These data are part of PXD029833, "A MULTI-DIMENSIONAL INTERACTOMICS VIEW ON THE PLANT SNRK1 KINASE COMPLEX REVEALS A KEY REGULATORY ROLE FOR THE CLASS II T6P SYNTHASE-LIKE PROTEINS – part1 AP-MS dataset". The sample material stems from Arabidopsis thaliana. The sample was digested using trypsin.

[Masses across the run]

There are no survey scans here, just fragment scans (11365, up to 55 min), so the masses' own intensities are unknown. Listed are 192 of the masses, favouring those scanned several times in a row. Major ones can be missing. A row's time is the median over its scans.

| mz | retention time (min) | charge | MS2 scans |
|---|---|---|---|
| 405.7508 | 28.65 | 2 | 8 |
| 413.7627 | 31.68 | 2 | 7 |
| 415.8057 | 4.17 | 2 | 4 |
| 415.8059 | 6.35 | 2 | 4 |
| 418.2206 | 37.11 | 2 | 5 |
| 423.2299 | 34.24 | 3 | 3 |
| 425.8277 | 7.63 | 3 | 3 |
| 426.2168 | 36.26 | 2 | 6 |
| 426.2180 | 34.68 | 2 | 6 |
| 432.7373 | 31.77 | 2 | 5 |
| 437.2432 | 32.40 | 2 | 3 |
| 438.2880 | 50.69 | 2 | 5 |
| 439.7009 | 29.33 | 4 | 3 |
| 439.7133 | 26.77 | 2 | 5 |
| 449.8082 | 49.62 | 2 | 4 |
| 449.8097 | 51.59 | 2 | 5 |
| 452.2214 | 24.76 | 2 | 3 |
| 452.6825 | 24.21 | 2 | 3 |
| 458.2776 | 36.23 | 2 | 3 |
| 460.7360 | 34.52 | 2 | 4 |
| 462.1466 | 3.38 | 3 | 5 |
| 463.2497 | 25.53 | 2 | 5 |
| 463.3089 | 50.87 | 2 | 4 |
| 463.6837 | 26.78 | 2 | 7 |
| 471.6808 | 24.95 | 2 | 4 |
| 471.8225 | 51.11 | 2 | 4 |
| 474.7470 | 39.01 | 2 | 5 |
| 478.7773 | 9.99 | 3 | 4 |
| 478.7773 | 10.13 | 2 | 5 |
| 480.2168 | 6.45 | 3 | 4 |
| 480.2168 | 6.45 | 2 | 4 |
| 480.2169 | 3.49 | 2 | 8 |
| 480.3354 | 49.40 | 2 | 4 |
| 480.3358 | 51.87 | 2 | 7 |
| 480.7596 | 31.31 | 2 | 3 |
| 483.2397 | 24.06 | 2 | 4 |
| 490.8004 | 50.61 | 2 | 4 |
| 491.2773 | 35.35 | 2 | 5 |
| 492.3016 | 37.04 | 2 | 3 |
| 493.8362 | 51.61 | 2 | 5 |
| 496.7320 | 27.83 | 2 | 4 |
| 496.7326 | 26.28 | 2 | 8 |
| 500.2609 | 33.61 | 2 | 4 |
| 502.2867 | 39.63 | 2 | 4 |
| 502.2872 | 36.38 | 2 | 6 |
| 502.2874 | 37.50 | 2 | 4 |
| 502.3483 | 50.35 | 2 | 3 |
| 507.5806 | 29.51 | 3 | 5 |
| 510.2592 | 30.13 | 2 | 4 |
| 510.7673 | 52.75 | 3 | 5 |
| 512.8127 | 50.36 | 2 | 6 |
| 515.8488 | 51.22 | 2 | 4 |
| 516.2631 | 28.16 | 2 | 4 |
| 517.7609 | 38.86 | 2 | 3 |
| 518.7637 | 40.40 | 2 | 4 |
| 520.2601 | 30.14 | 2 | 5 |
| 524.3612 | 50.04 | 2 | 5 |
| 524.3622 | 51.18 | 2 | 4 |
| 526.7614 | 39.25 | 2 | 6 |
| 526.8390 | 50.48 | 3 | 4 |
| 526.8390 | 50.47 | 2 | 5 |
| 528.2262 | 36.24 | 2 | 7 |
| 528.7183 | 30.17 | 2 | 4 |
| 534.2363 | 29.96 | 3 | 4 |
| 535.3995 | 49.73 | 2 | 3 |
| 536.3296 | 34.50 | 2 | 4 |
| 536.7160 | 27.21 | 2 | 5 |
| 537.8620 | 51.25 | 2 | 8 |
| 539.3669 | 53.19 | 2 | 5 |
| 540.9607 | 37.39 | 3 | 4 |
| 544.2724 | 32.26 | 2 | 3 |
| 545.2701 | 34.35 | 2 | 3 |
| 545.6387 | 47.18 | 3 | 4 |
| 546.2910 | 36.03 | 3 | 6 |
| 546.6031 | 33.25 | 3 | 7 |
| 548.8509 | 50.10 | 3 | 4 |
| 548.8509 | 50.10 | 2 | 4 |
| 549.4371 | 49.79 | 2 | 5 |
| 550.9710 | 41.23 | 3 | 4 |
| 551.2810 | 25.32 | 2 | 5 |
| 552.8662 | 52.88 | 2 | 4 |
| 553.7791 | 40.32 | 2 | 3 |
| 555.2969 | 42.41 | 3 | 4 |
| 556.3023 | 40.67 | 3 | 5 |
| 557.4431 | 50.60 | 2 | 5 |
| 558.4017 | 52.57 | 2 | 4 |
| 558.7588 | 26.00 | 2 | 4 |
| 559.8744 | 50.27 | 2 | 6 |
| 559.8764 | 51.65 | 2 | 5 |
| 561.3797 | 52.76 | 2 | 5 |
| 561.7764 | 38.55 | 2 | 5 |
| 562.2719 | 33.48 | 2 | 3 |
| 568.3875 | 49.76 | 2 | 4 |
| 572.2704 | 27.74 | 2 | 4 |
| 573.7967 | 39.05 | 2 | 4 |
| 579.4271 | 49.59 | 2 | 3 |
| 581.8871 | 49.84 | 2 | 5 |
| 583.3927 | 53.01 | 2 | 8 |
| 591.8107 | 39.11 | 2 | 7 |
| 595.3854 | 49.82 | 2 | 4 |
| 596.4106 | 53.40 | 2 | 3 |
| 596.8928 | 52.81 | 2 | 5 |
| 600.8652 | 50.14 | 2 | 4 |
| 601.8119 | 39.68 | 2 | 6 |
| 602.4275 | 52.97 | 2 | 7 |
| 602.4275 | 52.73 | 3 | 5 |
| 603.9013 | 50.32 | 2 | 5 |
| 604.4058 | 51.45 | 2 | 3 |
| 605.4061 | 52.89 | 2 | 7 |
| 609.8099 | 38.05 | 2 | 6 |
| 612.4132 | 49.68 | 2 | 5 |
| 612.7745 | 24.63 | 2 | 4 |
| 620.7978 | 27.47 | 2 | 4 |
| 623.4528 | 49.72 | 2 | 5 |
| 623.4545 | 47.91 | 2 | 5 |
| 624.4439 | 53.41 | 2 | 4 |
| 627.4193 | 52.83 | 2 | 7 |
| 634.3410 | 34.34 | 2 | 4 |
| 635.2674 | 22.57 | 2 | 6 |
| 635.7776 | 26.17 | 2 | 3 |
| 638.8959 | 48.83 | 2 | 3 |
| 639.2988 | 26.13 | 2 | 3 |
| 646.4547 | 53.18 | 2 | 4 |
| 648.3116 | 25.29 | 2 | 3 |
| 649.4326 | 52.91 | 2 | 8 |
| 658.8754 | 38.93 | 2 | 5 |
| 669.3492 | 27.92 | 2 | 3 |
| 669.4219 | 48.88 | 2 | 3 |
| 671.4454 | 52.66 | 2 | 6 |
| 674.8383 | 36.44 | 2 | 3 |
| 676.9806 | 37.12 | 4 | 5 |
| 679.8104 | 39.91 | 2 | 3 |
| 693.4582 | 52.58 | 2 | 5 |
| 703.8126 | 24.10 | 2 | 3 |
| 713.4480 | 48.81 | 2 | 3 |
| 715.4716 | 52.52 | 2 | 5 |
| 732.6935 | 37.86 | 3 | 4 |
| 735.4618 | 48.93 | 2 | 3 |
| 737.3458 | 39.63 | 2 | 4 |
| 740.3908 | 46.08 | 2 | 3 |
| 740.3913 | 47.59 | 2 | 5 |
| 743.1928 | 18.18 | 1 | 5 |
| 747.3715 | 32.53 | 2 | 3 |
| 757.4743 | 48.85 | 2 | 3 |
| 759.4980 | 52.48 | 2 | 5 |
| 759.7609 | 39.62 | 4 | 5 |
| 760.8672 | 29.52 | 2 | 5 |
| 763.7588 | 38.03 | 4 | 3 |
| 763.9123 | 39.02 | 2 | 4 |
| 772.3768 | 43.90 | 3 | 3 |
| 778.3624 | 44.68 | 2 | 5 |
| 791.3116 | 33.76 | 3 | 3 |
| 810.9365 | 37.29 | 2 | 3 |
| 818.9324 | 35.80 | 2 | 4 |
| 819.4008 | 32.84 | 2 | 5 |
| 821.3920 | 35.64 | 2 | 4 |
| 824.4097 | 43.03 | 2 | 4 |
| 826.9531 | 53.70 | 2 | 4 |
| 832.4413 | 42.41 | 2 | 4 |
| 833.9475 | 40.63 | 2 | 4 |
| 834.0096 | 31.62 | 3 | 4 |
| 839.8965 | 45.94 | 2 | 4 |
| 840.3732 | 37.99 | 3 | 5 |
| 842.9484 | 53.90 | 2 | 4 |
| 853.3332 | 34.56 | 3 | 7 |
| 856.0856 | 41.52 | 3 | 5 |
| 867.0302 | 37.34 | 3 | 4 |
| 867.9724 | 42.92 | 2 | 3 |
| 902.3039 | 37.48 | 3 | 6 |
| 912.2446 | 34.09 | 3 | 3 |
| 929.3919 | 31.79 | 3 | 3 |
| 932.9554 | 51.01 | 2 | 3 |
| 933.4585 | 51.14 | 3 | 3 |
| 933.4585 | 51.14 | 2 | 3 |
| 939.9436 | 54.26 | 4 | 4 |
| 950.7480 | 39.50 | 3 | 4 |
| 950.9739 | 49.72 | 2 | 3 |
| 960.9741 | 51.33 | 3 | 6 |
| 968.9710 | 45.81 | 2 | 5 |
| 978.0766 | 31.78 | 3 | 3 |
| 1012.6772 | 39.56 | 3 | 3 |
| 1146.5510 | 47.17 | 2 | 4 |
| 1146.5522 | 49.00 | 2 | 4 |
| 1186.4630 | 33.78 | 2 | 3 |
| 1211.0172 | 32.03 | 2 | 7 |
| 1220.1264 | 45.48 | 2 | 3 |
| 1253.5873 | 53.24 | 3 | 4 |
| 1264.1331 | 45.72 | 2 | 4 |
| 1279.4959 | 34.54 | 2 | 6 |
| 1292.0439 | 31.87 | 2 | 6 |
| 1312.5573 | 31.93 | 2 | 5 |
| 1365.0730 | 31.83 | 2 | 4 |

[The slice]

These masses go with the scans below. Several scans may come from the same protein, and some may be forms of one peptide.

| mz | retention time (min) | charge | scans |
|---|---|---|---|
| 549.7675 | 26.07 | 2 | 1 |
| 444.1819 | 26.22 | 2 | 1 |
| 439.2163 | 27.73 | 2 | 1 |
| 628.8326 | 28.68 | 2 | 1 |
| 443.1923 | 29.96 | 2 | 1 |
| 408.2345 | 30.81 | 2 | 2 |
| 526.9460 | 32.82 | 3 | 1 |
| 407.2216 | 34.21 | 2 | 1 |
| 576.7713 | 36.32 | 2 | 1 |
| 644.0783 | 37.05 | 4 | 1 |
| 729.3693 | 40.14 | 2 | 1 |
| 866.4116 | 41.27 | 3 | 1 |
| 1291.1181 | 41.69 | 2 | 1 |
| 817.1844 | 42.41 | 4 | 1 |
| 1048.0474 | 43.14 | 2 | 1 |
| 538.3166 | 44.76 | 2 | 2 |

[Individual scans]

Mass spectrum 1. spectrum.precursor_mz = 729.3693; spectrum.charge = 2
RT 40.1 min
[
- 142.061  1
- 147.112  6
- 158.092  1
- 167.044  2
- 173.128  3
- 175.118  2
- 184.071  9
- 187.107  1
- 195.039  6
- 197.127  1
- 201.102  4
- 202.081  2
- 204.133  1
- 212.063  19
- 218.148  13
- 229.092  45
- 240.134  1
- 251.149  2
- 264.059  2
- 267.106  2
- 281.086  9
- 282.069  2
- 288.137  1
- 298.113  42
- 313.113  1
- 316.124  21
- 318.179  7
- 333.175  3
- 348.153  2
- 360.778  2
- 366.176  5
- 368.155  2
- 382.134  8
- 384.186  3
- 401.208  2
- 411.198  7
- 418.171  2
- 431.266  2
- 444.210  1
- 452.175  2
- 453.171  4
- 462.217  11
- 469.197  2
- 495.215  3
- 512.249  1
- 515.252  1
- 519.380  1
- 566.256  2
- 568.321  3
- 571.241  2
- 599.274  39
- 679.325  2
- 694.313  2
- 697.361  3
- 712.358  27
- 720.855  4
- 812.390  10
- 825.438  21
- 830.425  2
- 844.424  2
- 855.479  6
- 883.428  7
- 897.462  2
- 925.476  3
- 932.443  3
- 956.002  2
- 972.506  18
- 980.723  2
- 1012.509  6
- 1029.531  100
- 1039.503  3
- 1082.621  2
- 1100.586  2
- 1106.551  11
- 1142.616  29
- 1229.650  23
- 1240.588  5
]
Fragment assignments: 147.11 [y1+ +K]; 218.15 [y2+ +A]; 333.18 [y3+ +D]; 462.22 [y4+ +E]; 599.27 [y5+ +H]; 712.36 [y6+ +I]; 825.44 [y7+ +I]; 972.51 [y8+ +F]; 1029.53 [y9+ +G]; 1142.62 [y10+ +I]; 1229.65 [y11+ +S]; 229.09 [b2+ +NN]; 316.12 [b3+ +S]; 1240.59 [b11+]; 444.21 [y4-H2O+]; 1012.51 [y9-NH3+]; 212.06 [b2-NH3+]; 298.11 [b3-H2O+]; 411.20 [b4-H2O+]; 469.20 [b5-NH3+]; 720.86 [p-NH3++]; 184.07 [internal NS-H2O]; 202.08 [internal NS]; 251.15 [internal IH]; 267.11 [internal HE]; 318.18 [internal IGF]; 382.13 [internal HED]; 431.27 [internal IGFI]; 453.17 [internal HEDA]; 495.22 [internal IHED]
Match: NNSIGFIIHEDAK
P(correct): 99%
Source protein: Eukaryotic translation initiation factor 4E-1 (EIF4E1, O23252)

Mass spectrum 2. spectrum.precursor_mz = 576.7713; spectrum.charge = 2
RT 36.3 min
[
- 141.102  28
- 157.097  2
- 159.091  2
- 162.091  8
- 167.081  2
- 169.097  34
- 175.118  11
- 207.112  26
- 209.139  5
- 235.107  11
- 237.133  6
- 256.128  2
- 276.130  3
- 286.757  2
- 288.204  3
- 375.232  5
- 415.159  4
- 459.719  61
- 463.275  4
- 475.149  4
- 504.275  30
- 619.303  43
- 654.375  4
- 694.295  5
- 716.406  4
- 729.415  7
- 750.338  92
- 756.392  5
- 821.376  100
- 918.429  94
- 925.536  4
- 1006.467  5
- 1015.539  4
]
Fragment assignments: 175.12 [y1+ +R]; 375.23 [y3+ +TV]; 504.28 [y4+ +E]; 619.30 [y5+ +D]; 750.34 [y6+ +M]; 821.38 [y7+ +A]; 918.43 [y8+ +P]; 459.72 [y8++]; 235.11 [b2+ +FS]; 207.11 [a2+]; 141.10 [internal PA-CO]; 169.10 [internal PA]; 256.13 [internal SPA]; 415.16 [internal PAMD]
Match: FSPAMDETVR
P(correct): 99%
Source protein: GBF-interacting protein 1 N-terminal domain-containing protein (Q9LVK1)

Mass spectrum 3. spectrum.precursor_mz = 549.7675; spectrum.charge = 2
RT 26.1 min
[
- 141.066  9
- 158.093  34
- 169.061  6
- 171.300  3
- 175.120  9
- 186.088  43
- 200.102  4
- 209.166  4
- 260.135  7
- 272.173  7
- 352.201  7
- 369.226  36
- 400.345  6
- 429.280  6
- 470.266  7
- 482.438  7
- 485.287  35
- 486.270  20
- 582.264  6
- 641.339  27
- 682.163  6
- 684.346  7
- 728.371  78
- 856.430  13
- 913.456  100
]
Fragment assignments: 175.12 [y1+ +R]; 272.17 [y2+ +P]; 369.23 [y3+ +P]; 641.34 [y6+ +GNT]; 728.37 [y7+ +S]; 856.43 [y8+ +Q]; 913.46 [y9+ +G]; 186.09 [b2+ +NA]; 352.20 [y3-NH3+]; 169.06 [b2-NH3+]; 158.09 [a2+]
Match: NAGQSGNTPPR
P(correct): 99%
Source protein: Pentatricopeptide repeat-containing protein At1g10270 (GRP23, Q9SY69)

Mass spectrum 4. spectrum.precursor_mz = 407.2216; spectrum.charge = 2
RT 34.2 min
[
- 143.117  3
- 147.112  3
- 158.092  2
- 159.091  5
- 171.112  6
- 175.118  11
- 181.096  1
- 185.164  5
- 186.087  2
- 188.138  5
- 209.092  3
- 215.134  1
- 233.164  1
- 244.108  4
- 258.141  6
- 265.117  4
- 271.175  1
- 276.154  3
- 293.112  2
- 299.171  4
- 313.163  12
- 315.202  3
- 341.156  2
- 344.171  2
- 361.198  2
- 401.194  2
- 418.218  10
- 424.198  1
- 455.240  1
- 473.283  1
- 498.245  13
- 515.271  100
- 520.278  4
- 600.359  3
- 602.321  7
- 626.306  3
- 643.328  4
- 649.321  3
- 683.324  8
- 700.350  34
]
Fragment assignments: 175.12 [y1+ +R]; 361.20 [y2+ +W]; 418.22 [y3+ +G]; 515.27 [y4+ +P]; 258.14 [y4++]; 643.33 [y5+ +Q]; 700.35 [y6+ +G]; 171.11 [b2+ +LG]; 299.17 [b3+ +Q]; 158.09 [y1-NH3+]; 344.17 [y2-NH3+]; 401.19 [y3-NH3+]; 498.25 [y4-NH3+]; 626.31 [y5-NH3+]; 683.32 [y6-NH3+]; 143.12 [a2+]; 271.18 [a3+]; 186.09 [internal GQ]; 244.11 [internal GW]; 159.09 [Imm-W]
Match: LGQPGWR
P(correct): 99%
Source protein: 5'-3' exoribonuclease 3 (XRN3, Q9FQ03)

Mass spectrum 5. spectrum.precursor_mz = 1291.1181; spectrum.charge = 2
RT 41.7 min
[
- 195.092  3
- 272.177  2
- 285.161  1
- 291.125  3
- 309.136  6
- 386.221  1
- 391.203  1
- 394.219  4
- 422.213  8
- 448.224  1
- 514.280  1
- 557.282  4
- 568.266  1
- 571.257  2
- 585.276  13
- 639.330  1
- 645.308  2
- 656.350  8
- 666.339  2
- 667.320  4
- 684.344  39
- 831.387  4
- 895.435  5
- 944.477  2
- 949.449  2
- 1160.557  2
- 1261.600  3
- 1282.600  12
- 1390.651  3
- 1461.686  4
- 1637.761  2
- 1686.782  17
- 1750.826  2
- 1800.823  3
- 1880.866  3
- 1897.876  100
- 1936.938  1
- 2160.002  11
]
Fragment assignments: 272.18 [y2+ +PR]; 386.22 [y3+ +N]; 514.28 [y4+ +Q]; 645.31 [y5+ +M]; 831.39 [y6+ +W]; 944.48 [y7+ +I]; 1160.56 [y9+ +SE]; 1261.60 [y10+ +T]; 1390.65 [y11+ +E]; 1461.69 [y12+ +A]; 1686.78 [y14+ +PQ]; 1800.82 [y15+ +N]; 1897.88 [y16+ +P]; 949.45 [y16++]; 2160.00 [y18+ +YV]; 309.14 [b3+ +HGN]; 422.21 [b4+ +I]; 585.28 [b5+ +Y]; 684.34 [b6+ +V]; 895.44 [b8+ +PN]; 1637.76 [b15+]; 1750.83 [b16+ +I]; 1936.94 [b17+ +W]; 1880.87 [y16-NH3+]; 291.13 [b3-H2O+]; 666.34 [b6-H2O+]; 667.32 [b6-NH3+]; 394.22 [a4+]; 557.28 [a5+]; 656.35 [a6+]; 1282.60 [p-NH3++]
Match: HGNIYVPNPQAETSEIWMQNPR
P(correct): 99%
Source protein: GBF-interacting protein 1 N-terminal domain-containing protein (Q9LVK1)

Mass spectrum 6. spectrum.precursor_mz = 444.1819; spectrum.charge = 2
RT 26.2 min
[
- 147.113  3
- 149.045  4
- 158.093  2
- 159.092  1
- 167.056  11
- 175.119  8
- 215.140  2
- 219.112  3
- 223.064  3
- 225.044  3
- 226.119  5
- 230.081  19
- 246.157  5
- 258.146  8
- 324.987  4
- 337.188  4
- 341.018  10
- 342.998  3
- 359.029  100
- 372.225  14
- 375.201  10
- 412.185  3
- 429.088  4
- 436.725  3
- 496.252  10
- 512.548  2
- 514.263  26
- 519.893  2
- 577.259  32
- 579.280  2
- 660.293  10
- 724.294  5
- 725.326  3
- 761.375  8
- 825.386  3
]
Fragment assignments: 175.12 [y1+ +R]; 246.16 [y2+ +A]; 375.20 [y3+ +E]; 577.26 [y5+ +SD]; 724.29 [y6+ +M[+15.9949]]; 158.09 [y1-NH3+]; 660.29 [y6-CH4SO+]; 412.19 [p-CH4SO++]
Match: YM[+15.9949]SDEAR
P(correct): 99%
Source protein: Eukaryotic translation initiation factor 4C (MXH1.2, F4K1D3)

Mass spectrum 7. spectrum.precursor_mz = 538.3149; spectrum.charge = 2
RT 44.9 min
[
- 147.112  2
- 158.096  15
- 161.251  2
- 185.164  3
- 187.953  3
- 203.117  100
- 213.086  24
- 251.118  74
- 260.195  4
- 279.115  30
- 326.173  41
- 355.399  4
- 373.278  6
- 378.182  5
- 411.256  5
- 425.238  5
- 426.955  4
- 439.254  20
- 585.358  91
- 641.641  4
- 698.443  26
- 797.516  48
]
Fragment assignments: 147.11 [y1+ +K]; 260.20 [y2+ +L]; 373.28 [y3+ +I]; 585.36 [y5+ +PD]; 698.44 [y6+ +I]; 797.52 [y7+ +V]; 279.12 [b2+ +FM]; 378.18 [b3+ +V]; 251.12 [a2+]; 213.09 [internal PD]; 425.24 [internal VIPD]; 439.25 [internal IPDI]
Match: FMVIPDILK
P(correct): 99%
Source protein: Small nuclear ribonucleoprotein SmD3b (SMD3B, Q9LM92)

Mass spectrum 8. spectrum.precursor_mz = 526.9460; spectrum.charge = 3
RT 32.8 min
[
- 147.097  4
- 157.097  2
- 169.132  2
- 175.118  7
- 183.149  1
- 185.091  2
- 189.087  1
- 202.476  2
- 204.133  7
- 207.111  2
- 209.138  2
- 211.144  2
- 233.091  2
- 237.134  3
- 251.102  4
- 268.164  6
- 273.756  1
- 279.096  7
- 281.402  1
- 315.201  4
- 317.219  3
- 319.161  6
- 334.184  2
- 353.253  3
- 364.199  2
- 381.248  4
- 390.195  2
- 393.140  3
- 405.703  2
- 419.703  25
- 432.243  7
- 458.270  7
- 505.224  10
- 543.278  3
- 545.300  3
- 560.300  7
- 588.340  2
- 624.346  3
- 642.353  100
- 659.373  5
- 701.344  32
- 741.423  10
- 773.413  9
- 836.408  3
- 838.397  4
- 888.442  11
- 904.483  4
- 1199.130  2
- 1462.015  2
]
Fragment assignments: 175.12 [y1+ +R]; 458.27 [y4+ +PVS]; 545.30 [y5+ +S]; 642.35 [y6+ +P]; 741.42 [y7+ +V]; 659.37 [y12++]; 390.20 [b4+]; 505.22 [b5+ +D]; 701.34 [b7+ +PV]; 838.40 [b8+ +H]; 419.70 [b8++]; 624.35 [y6-H2O+]; 157.10 [internal PS-CO]; 185.09 [internal PS]; 209.14 [internal VH-CO]; 237.13 [internal VH]; 334.18 [internal PVH]
Match: SSSKDPVHVPSPVSR
P(correct): 99%
Source protein: GBF-interacting protein 1 N-terminal domain-containing protein (Q9LVK1)

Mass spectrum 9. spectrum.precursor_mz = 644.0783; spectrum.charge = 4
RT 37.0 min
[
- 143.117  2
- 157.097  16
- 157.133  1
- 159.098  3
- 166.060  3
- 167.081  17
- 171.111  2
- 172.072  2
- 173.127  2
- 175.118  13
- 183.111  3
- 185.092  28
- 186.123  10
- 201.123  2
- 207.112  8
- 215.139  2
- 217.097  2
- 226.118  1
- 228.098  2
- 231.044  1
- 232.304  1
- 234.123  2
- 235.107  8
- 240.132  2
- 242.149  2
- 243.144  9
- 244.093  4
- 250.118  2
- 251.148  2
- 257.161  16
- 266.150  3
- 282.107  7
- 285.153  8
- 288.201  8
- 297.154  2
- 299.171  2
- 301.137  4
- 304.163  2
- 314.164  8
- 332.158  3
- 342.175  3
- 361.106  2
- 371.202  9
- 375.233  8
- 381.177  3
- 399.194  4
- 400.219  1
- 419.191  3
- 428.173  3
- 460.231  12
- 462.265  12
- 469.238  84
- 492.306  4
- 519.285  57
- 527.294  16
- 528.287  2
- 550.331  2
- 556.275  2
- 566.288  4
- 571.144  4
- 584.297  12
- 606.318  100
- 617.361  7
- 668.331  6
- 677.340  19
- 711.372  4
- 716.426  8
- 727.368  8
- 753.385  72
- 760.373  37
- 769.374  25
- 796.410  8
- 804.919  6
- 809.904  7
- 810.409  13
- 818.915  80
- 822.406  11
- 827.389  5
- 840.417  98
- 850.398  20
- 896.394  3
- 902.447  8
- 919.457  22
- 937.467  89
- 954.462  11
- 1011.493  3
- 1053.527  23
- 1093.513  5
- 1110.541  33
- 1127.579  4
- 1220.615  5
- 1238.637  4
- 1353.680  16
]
Fragment assignments: 175.12 [y1+ +R]; 288.20 [y2+ +I]; 375.23 [y3+ +S]; 462.27 [y4+ +S]; 519.29 [y5+ +G]; 606.32 [y6+ +S]; 753.39 [y7+ +F]; 937.47 [y9+ +PS]; 469.24 [y9++]; 1220.62 [y12+ +PSV]; 668.33 [y13++ +D]; 810.41 [y16++ +VGK]; 172.07 [b3+ +GGG]; 285.15 [b4+ +L]; 342.18 [b5+ +G]; 399.19 [b6+ +G]; 527.29 [b7+ +K]; 711.37 [b9+ +PS]; 840.42 [b10+ +E]; 954.46 [b11+ +N]; 1053.53 [b12+ +V]; 1110.54 [b13+ +G]; 1238.64 [b14+ +K]; 1353.68 [b15+ +D]; 677.34 [b15++]; 769.37 [b17++ +PS]; 818.92 [b18++ +V]; 919.46 [y9-H2O+]; 460.23 [y9-H2O++]; 304.16 [b8-NH3++]; 822.41 [b10-H2O+]; 1093.51 [b13-NH3+]; 760.37 [b17-H2O++]; 809.90 [b18-H2O++]; 902.45 [b20-NH3++]; 257.16 [a4+]; 371.20 [a6+]; 143.12 [internal GL-CO]; 157.10 [internal VG]; 167.08 [internal PS-H2O]; 171.11 [internal GL]; 173.13 [internal SI-CO]; 183.11 [internal SI-H2O]; 185.09 [internal PS]; 186.12 [internal GK]; 201.12 [internal SI]; 207.11 [internal SF-CO]; 217.10 [internal SF-H2O]; 235.11 [internal SF]; 243.14 [internal GGK]; 244.09 [internal EN]; 332.16 [internal PSF]; 400.22 [internal VGKD]; 419.19 [internal PSFS]; 428.17 [internal PSEN]
Match: GGGLGGKPSENVGKDPSVPSFSGSSIR
P(correct): 99%
Source protein: GBF-interacting protein 1 N-terminal domain-containing protein (Q9LVK1)

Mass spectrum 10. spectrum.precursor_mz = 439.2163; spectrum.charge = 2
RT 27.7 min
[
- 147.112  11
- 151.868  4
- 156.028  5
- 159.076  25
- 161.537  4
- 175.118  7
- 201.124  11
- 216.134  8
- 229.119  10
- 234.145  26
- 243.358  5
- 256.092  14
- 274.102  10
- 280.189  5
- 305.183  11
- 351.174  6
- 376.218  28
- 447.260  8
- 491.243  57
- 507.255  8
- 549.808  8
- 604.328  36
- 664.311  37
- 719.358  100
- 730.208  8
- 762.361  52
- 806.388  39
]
Fragment assignments: 147.11 [y1+ +K]; 234.15 [y2+ +S]; 305.18 [y3+ +A]; 376.22 [y4+ +A]; 491.24 [y5+ +D]; 604.33 [y6+ +L]; 719.36 [y7+ +D]; 806.39 [y8+ +S]; 159.08 [b2+ +AS]; 274.10 [b3+ +D]; 216.13 [y2-H2O+]; 351.17 [y7-H2O++]; 256.09 [b3-H2O+]; 201.12 [internal DL-CO]; 229.12 [internal DL]
Match: ASDLDAASK
P(correct): 99%
Source protein: Pentatricopeptide repeat-containing protein At1g10270 (GRP23, Q9SY69)

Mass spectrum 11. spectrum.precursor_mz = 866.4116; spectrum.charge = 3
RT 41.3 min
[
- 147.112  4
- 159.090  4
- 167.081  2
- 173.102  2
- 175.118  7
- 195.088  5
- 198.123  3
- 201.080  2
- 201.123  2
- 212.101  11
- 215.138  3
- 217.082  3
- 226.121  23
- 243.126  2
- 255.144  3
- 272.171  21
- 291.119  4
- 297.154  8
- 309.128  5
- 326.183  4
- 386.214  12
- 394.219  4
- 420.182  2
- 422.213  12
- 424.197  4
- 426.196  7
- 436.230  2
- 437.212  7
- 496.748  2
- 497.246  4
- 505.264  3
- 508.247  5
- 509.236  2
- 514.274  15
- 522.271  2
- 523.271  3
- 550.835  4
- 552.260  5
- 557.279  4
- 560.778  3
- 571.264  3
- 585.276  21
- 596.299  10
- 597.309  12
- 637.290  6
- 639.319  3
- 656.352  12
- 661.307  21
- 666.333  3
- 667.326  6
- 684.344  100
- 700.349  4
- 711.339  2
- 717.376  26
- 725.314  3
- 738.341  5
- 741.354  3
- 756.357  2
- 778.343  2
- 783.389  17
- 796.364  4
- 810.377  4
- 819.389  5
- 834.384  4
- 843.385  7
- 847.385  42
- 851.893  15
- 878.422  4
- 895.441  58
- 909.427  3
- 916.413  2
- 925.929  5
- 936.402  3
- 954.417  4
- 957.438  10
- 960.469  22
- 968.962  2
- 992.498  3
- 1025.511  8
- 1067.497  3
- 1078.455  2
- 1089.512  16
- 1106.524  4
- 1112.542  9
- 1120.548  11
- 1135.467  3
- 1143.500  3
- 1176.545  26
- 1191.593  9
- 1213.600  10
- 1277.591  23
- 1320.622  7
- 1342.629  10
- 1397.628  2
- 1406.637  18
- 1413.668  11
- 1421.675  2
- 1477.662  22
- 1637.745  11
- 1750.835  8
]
Against scan 5, the neutral mass is about 15.99 Da heavier. Shared peaks include that scan's b5+, b6+, b8+, b15+, b16+, y2+, y3+ and y4+. Moved by the same mass: scan 5's y5+ to 661.31, y6+ to 847.39, y7+ to 960.47, y9+ to 1176.55, y10+ to 1277.59.
Fragment assignments: 175.12 [y1+ +R]; 272.17 [y2+ +P]; 386.21 [y3+ +N]; 514.27 [y4+ +Q]; 661.31 [y5+ +M[+15.9949]]; 847.39 [y6+ +W]; 424.20 [y6++]; 960.47 [y7+ +I]; 1089.51 [y8+ +E]; 1176.55 [y9+ +S]; 1277.59 [y10+ +T]; 1406.64 [y11+ +E]; 1477.66 [y12+ +A]; 851.89 [y14++ +PQ]; 957.44 [y16++ +PN]; 195.09 [b2+ +HG]; 309.13 [b3+ +N]; 422.21 [b4+ +I]; 585.28 [b5+ +Y]; 684.34 [b6+ +V]; 895.44 [b8+ +PN]; 992.50 [b9+ +P]; 496.75 [b9++]; 1120.55 [b10+ +Q]; 560.78 [b10++]; 1191.59 [b11+ +A]; 596.30 [b11++]; 1320.62 [b12+ +E]; 1421.68 [b13+ +T]; 711.34 [b13++]; 1637.75 [b15+ +SE]; 1750.84 [b16+ +I]; 968.96 [b17++ +W]; 255.14 [y2-NH3+]; 497.25 [y4-NH3+]; 597.31 [y5-CH4SO+]; 783.39 [y6-CH4SO+]; 1025.51 [y8-CH4SO+]; 1112.54 [y9-CH4SO+]; 1213.60 [y10-CH4SO+]; 1342.63 [y11-CH4SO+]; 1413.67 [y12-CH4SO+]; 843.39 [y14-NH3++]; 291.12 [b3-H2O+]; 666.33 [b6-H2O+]; 667.33 [b6-NH3+]; 878.42 [b8-NH3+]; 552.26 [b10-NH3++]; 810.38 [b15-H2O++]; 394.22 [a4+]; 557.28 [a5+]; 656.35 [a6+]; 212.10 [internal PN]; 217.08 [internal SE]; 297.15 [internal PQA]; 426.20 [internal PQAE]; 437.21 [internal PNPQ]; 508.25 [internal PNPQA]; 637.29 [internal PNPQAE]; 159.09 [Imm-W]
Match: HGNIYVPNPQAETSEIWM[+15.9949]QNPR
P(correct): 99%
Source protein: GBF-interacting protein 1 N-terminal domain-containing protein (Q9LVK1)

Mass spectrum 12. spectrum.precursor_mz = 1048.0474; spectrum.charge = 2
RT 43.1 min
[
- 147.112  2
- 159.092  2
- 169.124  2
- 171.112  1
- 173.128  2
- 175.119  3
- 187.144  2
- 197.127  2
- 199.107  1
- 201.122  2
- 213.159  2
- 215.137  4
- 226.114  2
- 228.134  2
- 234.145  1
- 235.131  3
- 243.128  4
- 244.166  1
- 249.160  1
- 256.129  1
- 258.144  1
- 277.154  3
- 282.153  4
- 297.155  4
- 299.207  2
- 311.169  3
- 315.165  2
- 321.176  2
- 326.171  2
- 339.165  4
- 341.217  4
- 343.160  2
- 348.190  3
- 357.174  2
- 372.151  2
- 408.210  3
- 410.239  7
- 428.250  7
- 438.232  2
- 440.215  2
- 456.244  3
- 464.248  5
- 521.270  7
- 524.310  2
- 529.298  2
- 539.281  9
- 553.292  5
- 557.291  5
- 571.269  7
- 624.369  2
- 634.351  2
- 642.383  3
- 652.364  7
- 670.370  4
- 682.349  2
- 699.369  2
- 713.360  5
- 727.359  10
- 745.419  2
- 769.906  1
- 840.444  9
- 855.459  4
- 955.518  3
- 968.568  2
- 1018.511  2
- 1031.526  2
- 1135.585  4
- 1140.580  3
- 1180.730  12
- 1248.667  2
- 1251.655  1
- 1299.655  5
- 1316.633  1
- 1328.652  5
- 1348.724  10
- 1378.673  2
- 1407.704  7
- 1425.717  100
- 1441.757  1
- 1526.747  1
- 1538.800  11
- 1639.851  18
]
Fragment assignments: 147.11 [y1+ +K]; 234.15 [y2+ +S]; 321.18 [y3+ +S]; 408.21 [y4+ +S]; 571.27 [y5+ +Y]; 727.36 [y7+ +GV]; 840.44 [y8+ +L]; 1140.58 [y11+ +NSV]; 1328.65 [y13+ +ST]; 1425.72 [y14+ +P]; 713.36 [y14++]; 1538.80 [y15+ +L]; 769.91 [y15++]; 1639.85 [y16+ +T]; 357.17 [b4+]; 456.24 [b5+ +V]; 557.29 [b6+ +T]; 670.37 [b7+ +L]; 955.52 [b10+ +PST]; 1407.70 [y14-H2O+]; 339.17 [b4-H2O+]; 438.23 [b5-H2O+]; 539.28 [b6-H2O+]; 652.36 [b7-H2O+]; 215.14 [a2+]; 428.25 [a5+]; 529.30 [a6+]; 642.38 [a7+]; 171.11 [internal LG]; 173.13 [internal VT-CO]; 201.12 [internal VT]; 213.16 [internal VL]; 228.13 [internal LGG]; 258.14 [internal GVT]; 315.17 [internal GGVT]
Match: ELGGVTLPSTNSVLGVYSSSK
P(correct): 99%
Source protein: GBF-interacting protein 1 N-terminal domain-containing protein (Q9LVK1)

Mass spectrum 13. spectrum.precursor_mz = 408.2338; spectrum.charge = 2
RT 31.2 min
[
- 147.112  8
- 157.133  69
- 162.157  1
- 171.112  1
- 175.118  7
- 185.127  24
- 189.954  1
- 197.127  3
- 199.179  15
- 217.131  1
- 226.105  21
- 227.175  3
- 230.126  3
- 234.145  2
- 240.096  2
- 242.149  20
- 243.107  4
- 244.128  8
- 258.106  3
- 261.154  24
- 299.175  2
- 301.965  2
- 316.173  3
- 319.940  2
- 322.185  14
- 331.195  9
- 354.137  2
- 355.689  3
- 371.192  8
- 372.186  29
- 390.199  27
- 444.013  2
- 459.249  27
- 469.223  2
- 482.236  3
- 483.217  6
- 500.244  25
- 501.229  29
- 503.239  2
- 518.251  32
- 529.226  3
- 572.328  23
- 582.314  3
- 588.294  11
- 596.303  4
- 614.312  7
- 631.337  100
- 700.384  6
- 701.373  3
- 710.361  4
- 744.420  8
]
Fragment assignments: 147.11 [y1+ +K]; 390.20 [y3+ +NE]; 518.25 [y4+ +Q]; 631.34 [y5+ +L]; 316.17 [y5++]; 744.42 [y6+ +I]; 185.13 [b2+ +AI]; 372.19 [y3-H2O+]; 500.24 [y4-H2O+]; 501.23 [y4-NH3+]; 614.31 [y5-NH3+]; 157.13 [a2+]; 199.18 [internal IL-CO]; 227.18 [internal IL]; 242.15 [internal LQ]; 243.11 [internal QN]
Match: AILQNEK
P(correct): 85%
Source protein: hypothetical protein (At1g30850, A0A7G2DX86)

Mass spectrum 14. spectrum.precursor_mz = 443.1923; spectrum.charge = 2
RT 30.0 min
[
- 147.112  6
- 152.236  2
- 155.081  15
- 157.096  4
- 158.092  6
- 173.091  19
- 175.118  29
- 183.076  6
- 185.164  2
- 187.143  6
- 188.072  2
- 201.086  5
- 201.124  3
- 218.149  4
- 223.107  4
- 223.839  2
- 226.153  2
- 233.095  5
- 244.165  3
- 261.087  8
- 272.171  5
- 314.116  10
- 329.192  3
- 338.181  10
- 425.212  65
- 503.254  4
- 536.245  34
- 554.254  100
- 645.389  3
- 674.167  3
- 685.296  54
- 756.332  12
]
Fragment assignments: 175.12 [y1+ +R]; 338.18 [y2+ +Y]; 425.21 [y3+ +S]; 554.25 [y4+ +E]; 685.30 [y5+ +M]; 756.33 [y6+ +A]; 201.09 [b2+ +EA]; 158.09 [y1-NH3+]; 536.25 [y4-H2O+]; 183.08 [b2-H2O+]; 314.12 [b3-H2O+]; 173.09 [a2+]; 233.10 [internal ME-CO]; 261.09 [internal ME]
Match: EAMESYR
P(correct): 99%
Source protein: Pentatricopeptide repeat-containing protein At1g10270 (GRP23, Q9SY69)

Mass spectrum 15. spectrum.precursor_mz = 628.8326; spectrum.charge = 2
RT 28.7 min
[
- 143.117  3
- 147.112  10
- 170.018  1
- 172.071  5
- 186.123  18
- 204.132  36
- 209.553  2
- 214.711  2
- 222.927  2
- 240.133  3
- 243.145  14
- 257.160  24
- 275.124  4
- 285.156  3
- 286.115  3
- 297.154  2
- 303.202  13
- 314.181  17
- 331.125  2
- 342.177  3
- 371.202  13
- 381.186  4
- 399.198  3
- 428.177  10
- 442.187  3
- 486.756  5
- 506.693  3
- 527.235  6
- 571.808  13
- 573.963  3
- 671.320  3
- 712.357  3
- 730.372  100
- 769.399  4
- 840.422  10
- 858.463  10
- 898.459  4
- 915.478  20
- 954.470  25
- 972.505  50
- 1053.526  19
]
Against scan 9, this peptide measures about 1316.63 Da lighter. Shared peaks include that scan's b3+, b4+, b5+, b6+, b10+, b11+ and b12+.
Fragment assignments: 147.11 [y1+ +K]; 204.13 [y2+ +G]; 303.20 [y3+ +V]; 730.37 [y7+]; 858.46 [y8+ +K]; 915.48 [y9+ +G]; 972.51 [y10+ +G]; 486.76 [y10++]; 571.81 [y12++ +GL]; 172.07 [b3+ +GGG]; 285.16 [b4+ +L]; 342.18 [b5+ +G]; 399.20 [b6+ +G]; 840.42 [b10+]; 954.47 [b11+ +N]; 1053.53 [b12+ +V]; 186.12 [y2-H2O+]; 712.36 [y7-H2O+]; 898.46 [y9-NH3+]; 381.19 [b6-H2O+]; 257.16 [a4+]; 314.18 [a5+]; 371.20 [a6+]; 243.15 [internal GGK]; 331.13 [internal SEN]; 428.18 [internal PSEN]
Match: GGGLGGKPSENVGK
P(correct): 99%
Source protein: GBF-interacting protein 1 N-terminal domain-containing protein (Q9LVK1)

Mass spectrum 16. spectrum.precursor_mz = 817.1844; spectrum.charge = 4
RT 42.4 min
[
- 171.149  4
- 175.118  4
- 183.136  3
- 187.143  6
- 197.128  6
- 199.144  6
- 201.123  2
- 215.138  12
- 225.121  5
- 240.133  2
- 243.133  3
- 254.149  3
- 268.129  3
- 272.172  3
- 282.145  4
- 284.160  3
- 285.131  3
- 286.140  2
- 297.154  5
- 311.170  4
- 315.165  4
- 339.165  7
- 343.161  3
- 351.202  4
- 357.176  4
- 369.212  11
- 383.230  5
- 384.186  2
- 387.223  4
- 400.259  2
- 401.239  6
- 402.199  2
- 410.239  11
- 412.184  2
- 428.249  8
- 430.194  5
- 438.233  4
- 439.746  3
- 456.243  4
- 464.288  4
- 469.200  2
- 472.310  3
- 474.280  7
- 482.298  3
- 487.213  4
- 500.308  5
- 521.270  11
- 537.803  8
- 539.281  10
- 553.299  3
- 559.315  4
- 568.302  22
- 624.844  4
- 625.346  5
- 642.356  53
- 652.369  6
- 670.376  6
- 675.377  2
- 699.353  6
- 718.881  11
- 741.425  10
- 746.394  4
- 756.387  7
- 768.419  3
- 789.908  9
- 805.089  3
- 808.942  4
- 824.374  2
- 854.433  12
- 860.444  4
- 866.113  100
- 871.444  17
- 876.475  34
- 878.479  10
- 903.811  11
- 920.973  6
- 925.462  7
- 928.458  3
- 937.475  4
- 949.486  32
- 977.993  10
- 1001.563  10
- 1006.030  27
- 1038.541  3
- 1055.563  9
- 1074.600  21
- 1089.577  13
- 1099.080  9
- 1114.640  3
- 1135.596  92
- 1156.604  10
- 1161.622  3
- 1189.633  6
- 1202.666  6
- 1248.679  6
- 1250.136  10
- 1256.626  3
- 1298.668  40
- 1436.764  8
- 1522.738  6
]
Compared with scan 12, this peptide measures about 1170.63 Da heavier. Shared peaks include scan 12's b4+, b5+ and b7+. Shifted by that mass, divided by the ion's charge: scan 12's y14++ to 1298.67 (y25++ here).
Fragment assignments: 175.12 [y1+ +R]; 642.36 [y6+]; 741.43 [y7+ +V]; 878.48 [y8+ +H]; 439.75 [y8++]; 1074.60 [y10+ +PV]; 537.80 [y10++]; 1189.63 [y11+ +D]; 746.39 [y14++ +SSK]; 789.91 [y15++ +S]; 871.44 [y16++ +Y]; 920.97 [y17++ +V]; 949.49 [y18++ +G]; 1006.03 [y19++ +L]; 1055.56 [y20++ +V]; 1099.08 [y21++ +S]; 1250.14 [y24++ +STN]; 1298.67 [y25++ +P]; 866.11 [y25+++]; 903.81 [y26+++ +L]; 243.13 [b2+ +EL]; 357.18 [b4+ +GG]; 456.24 [b5+ +V]; 670.38 [b7+ +TL]; 225.12 [b2-H2O+]; 282.15 [b3-H2O+]; 339.17 [b4-H2O+]; 438.23 [b5-H2O+]; 539.28 [b6-H2O+]; 652.37 [b7-H2O+]; 215.14 [a2+]; 428.25 [a5+]; 197.13 [internal PV]; 201.12 [internal VT]; 268.13 [internal PST-H2O]; 284.16 [internal VPS]; 286.14 [internal PST]; 315.17 [internal GGVT]; 402.20 [internal TNSV]; 487.21 [internal PSTNS]
Match: ELGGVTLPSTNSVLGVYSSSKDPVHVPSPVSR
P(correct): 99%
Source protein: GBF-interacting protein 1 N-terminal domain-containing protein (Q9LVK1)

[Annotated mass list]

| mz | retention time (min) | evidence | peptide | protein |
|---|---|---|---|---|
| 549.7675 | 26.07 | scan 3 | NAGQSGNTPPR | GRP23 |
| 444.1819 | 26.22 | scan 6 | YM[+15.9949]SDEAR | MXH1.2 |
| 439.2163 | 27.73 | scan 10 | ASDLDAASK | GRP23 |
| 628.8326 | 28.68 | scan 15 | GGGLGGKPSENVGK | GBF-interacting protein 1 N-terminal domain-containing protein (Q9LVK1) |
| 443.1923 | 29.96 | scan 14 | EAMESYR | GRP23 |
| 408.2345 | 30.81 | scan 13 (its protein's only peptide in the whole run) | AILQNEK | hypothetical protein (A0A7G2DX86) (rests on one peptide) |
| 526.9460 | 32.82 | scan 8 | SSSKDPVHVPSPVSR | GBF-interacting protein 1 N-terminal domain-containing protein (Q9LVK1) |
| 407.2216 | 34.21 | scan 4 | LGQPGWR | XRN3 |
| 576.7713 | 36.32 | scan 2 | FSPAMDETVR | GBF-interacting protein 1 N-terminal domain-containing protein (Q9LVK1) |
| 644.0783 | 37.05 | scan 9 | GGGLGGKPSENVGKDPSVPSFSGSSIR | GBF-interacting protein 1 N-terminal domain-containing protein (Q9LVK1) |
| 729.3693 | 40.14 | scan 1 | NNSIGFIIHEDAK | EIF4E1 |
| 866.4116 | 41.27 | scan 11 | HGNIYVPNPQAETSEIWM[+15.9949]QNPR | GBF-interacting protein 1 N-terminal domain-containing protein (Q9LVK1) |
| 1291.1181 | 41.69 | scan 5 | HGNIYVPNPQAETSEIWMQNPR | GBF-interacting protein 1 N-terminal domain-containing protein (Q9LVK1) |
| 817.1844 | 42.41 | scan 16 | ELGGVTLPSTNSVLGVYSSSKDPVHVPSPVSR | GBF-interacting protein 1 N-terminal domain-containing protein (Q9LVK1) |
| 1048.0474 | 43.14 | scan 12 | ELGGVTLPSTNSVLGVYSSSK | GBF-interacting protein 1 N-terminal domain-containing protein (Q9LVK1) |
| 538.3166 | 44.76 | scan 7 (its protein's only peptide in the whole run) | FMVIPDILK | SMD3B (rests on one peptide) |

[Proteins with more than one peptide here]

- Scans 2, 5, 8, 9, 11, 12, 15 and 16: 7 peptides of GBF-interacting protein 1 N-terminal domain-containing protein (Q9LVK1). These scans cover residues 219-250, 263-289, 565-574 and 728-749 of its 870 residues.
- Scans 3, 10 and 14: 3 peptides of Pentatricopeptide repeat-containing protein At1g10270 (GRP23, Q9SY69). These scans cover residues 158-166, 340-346 and 608-618 of its 913 residues.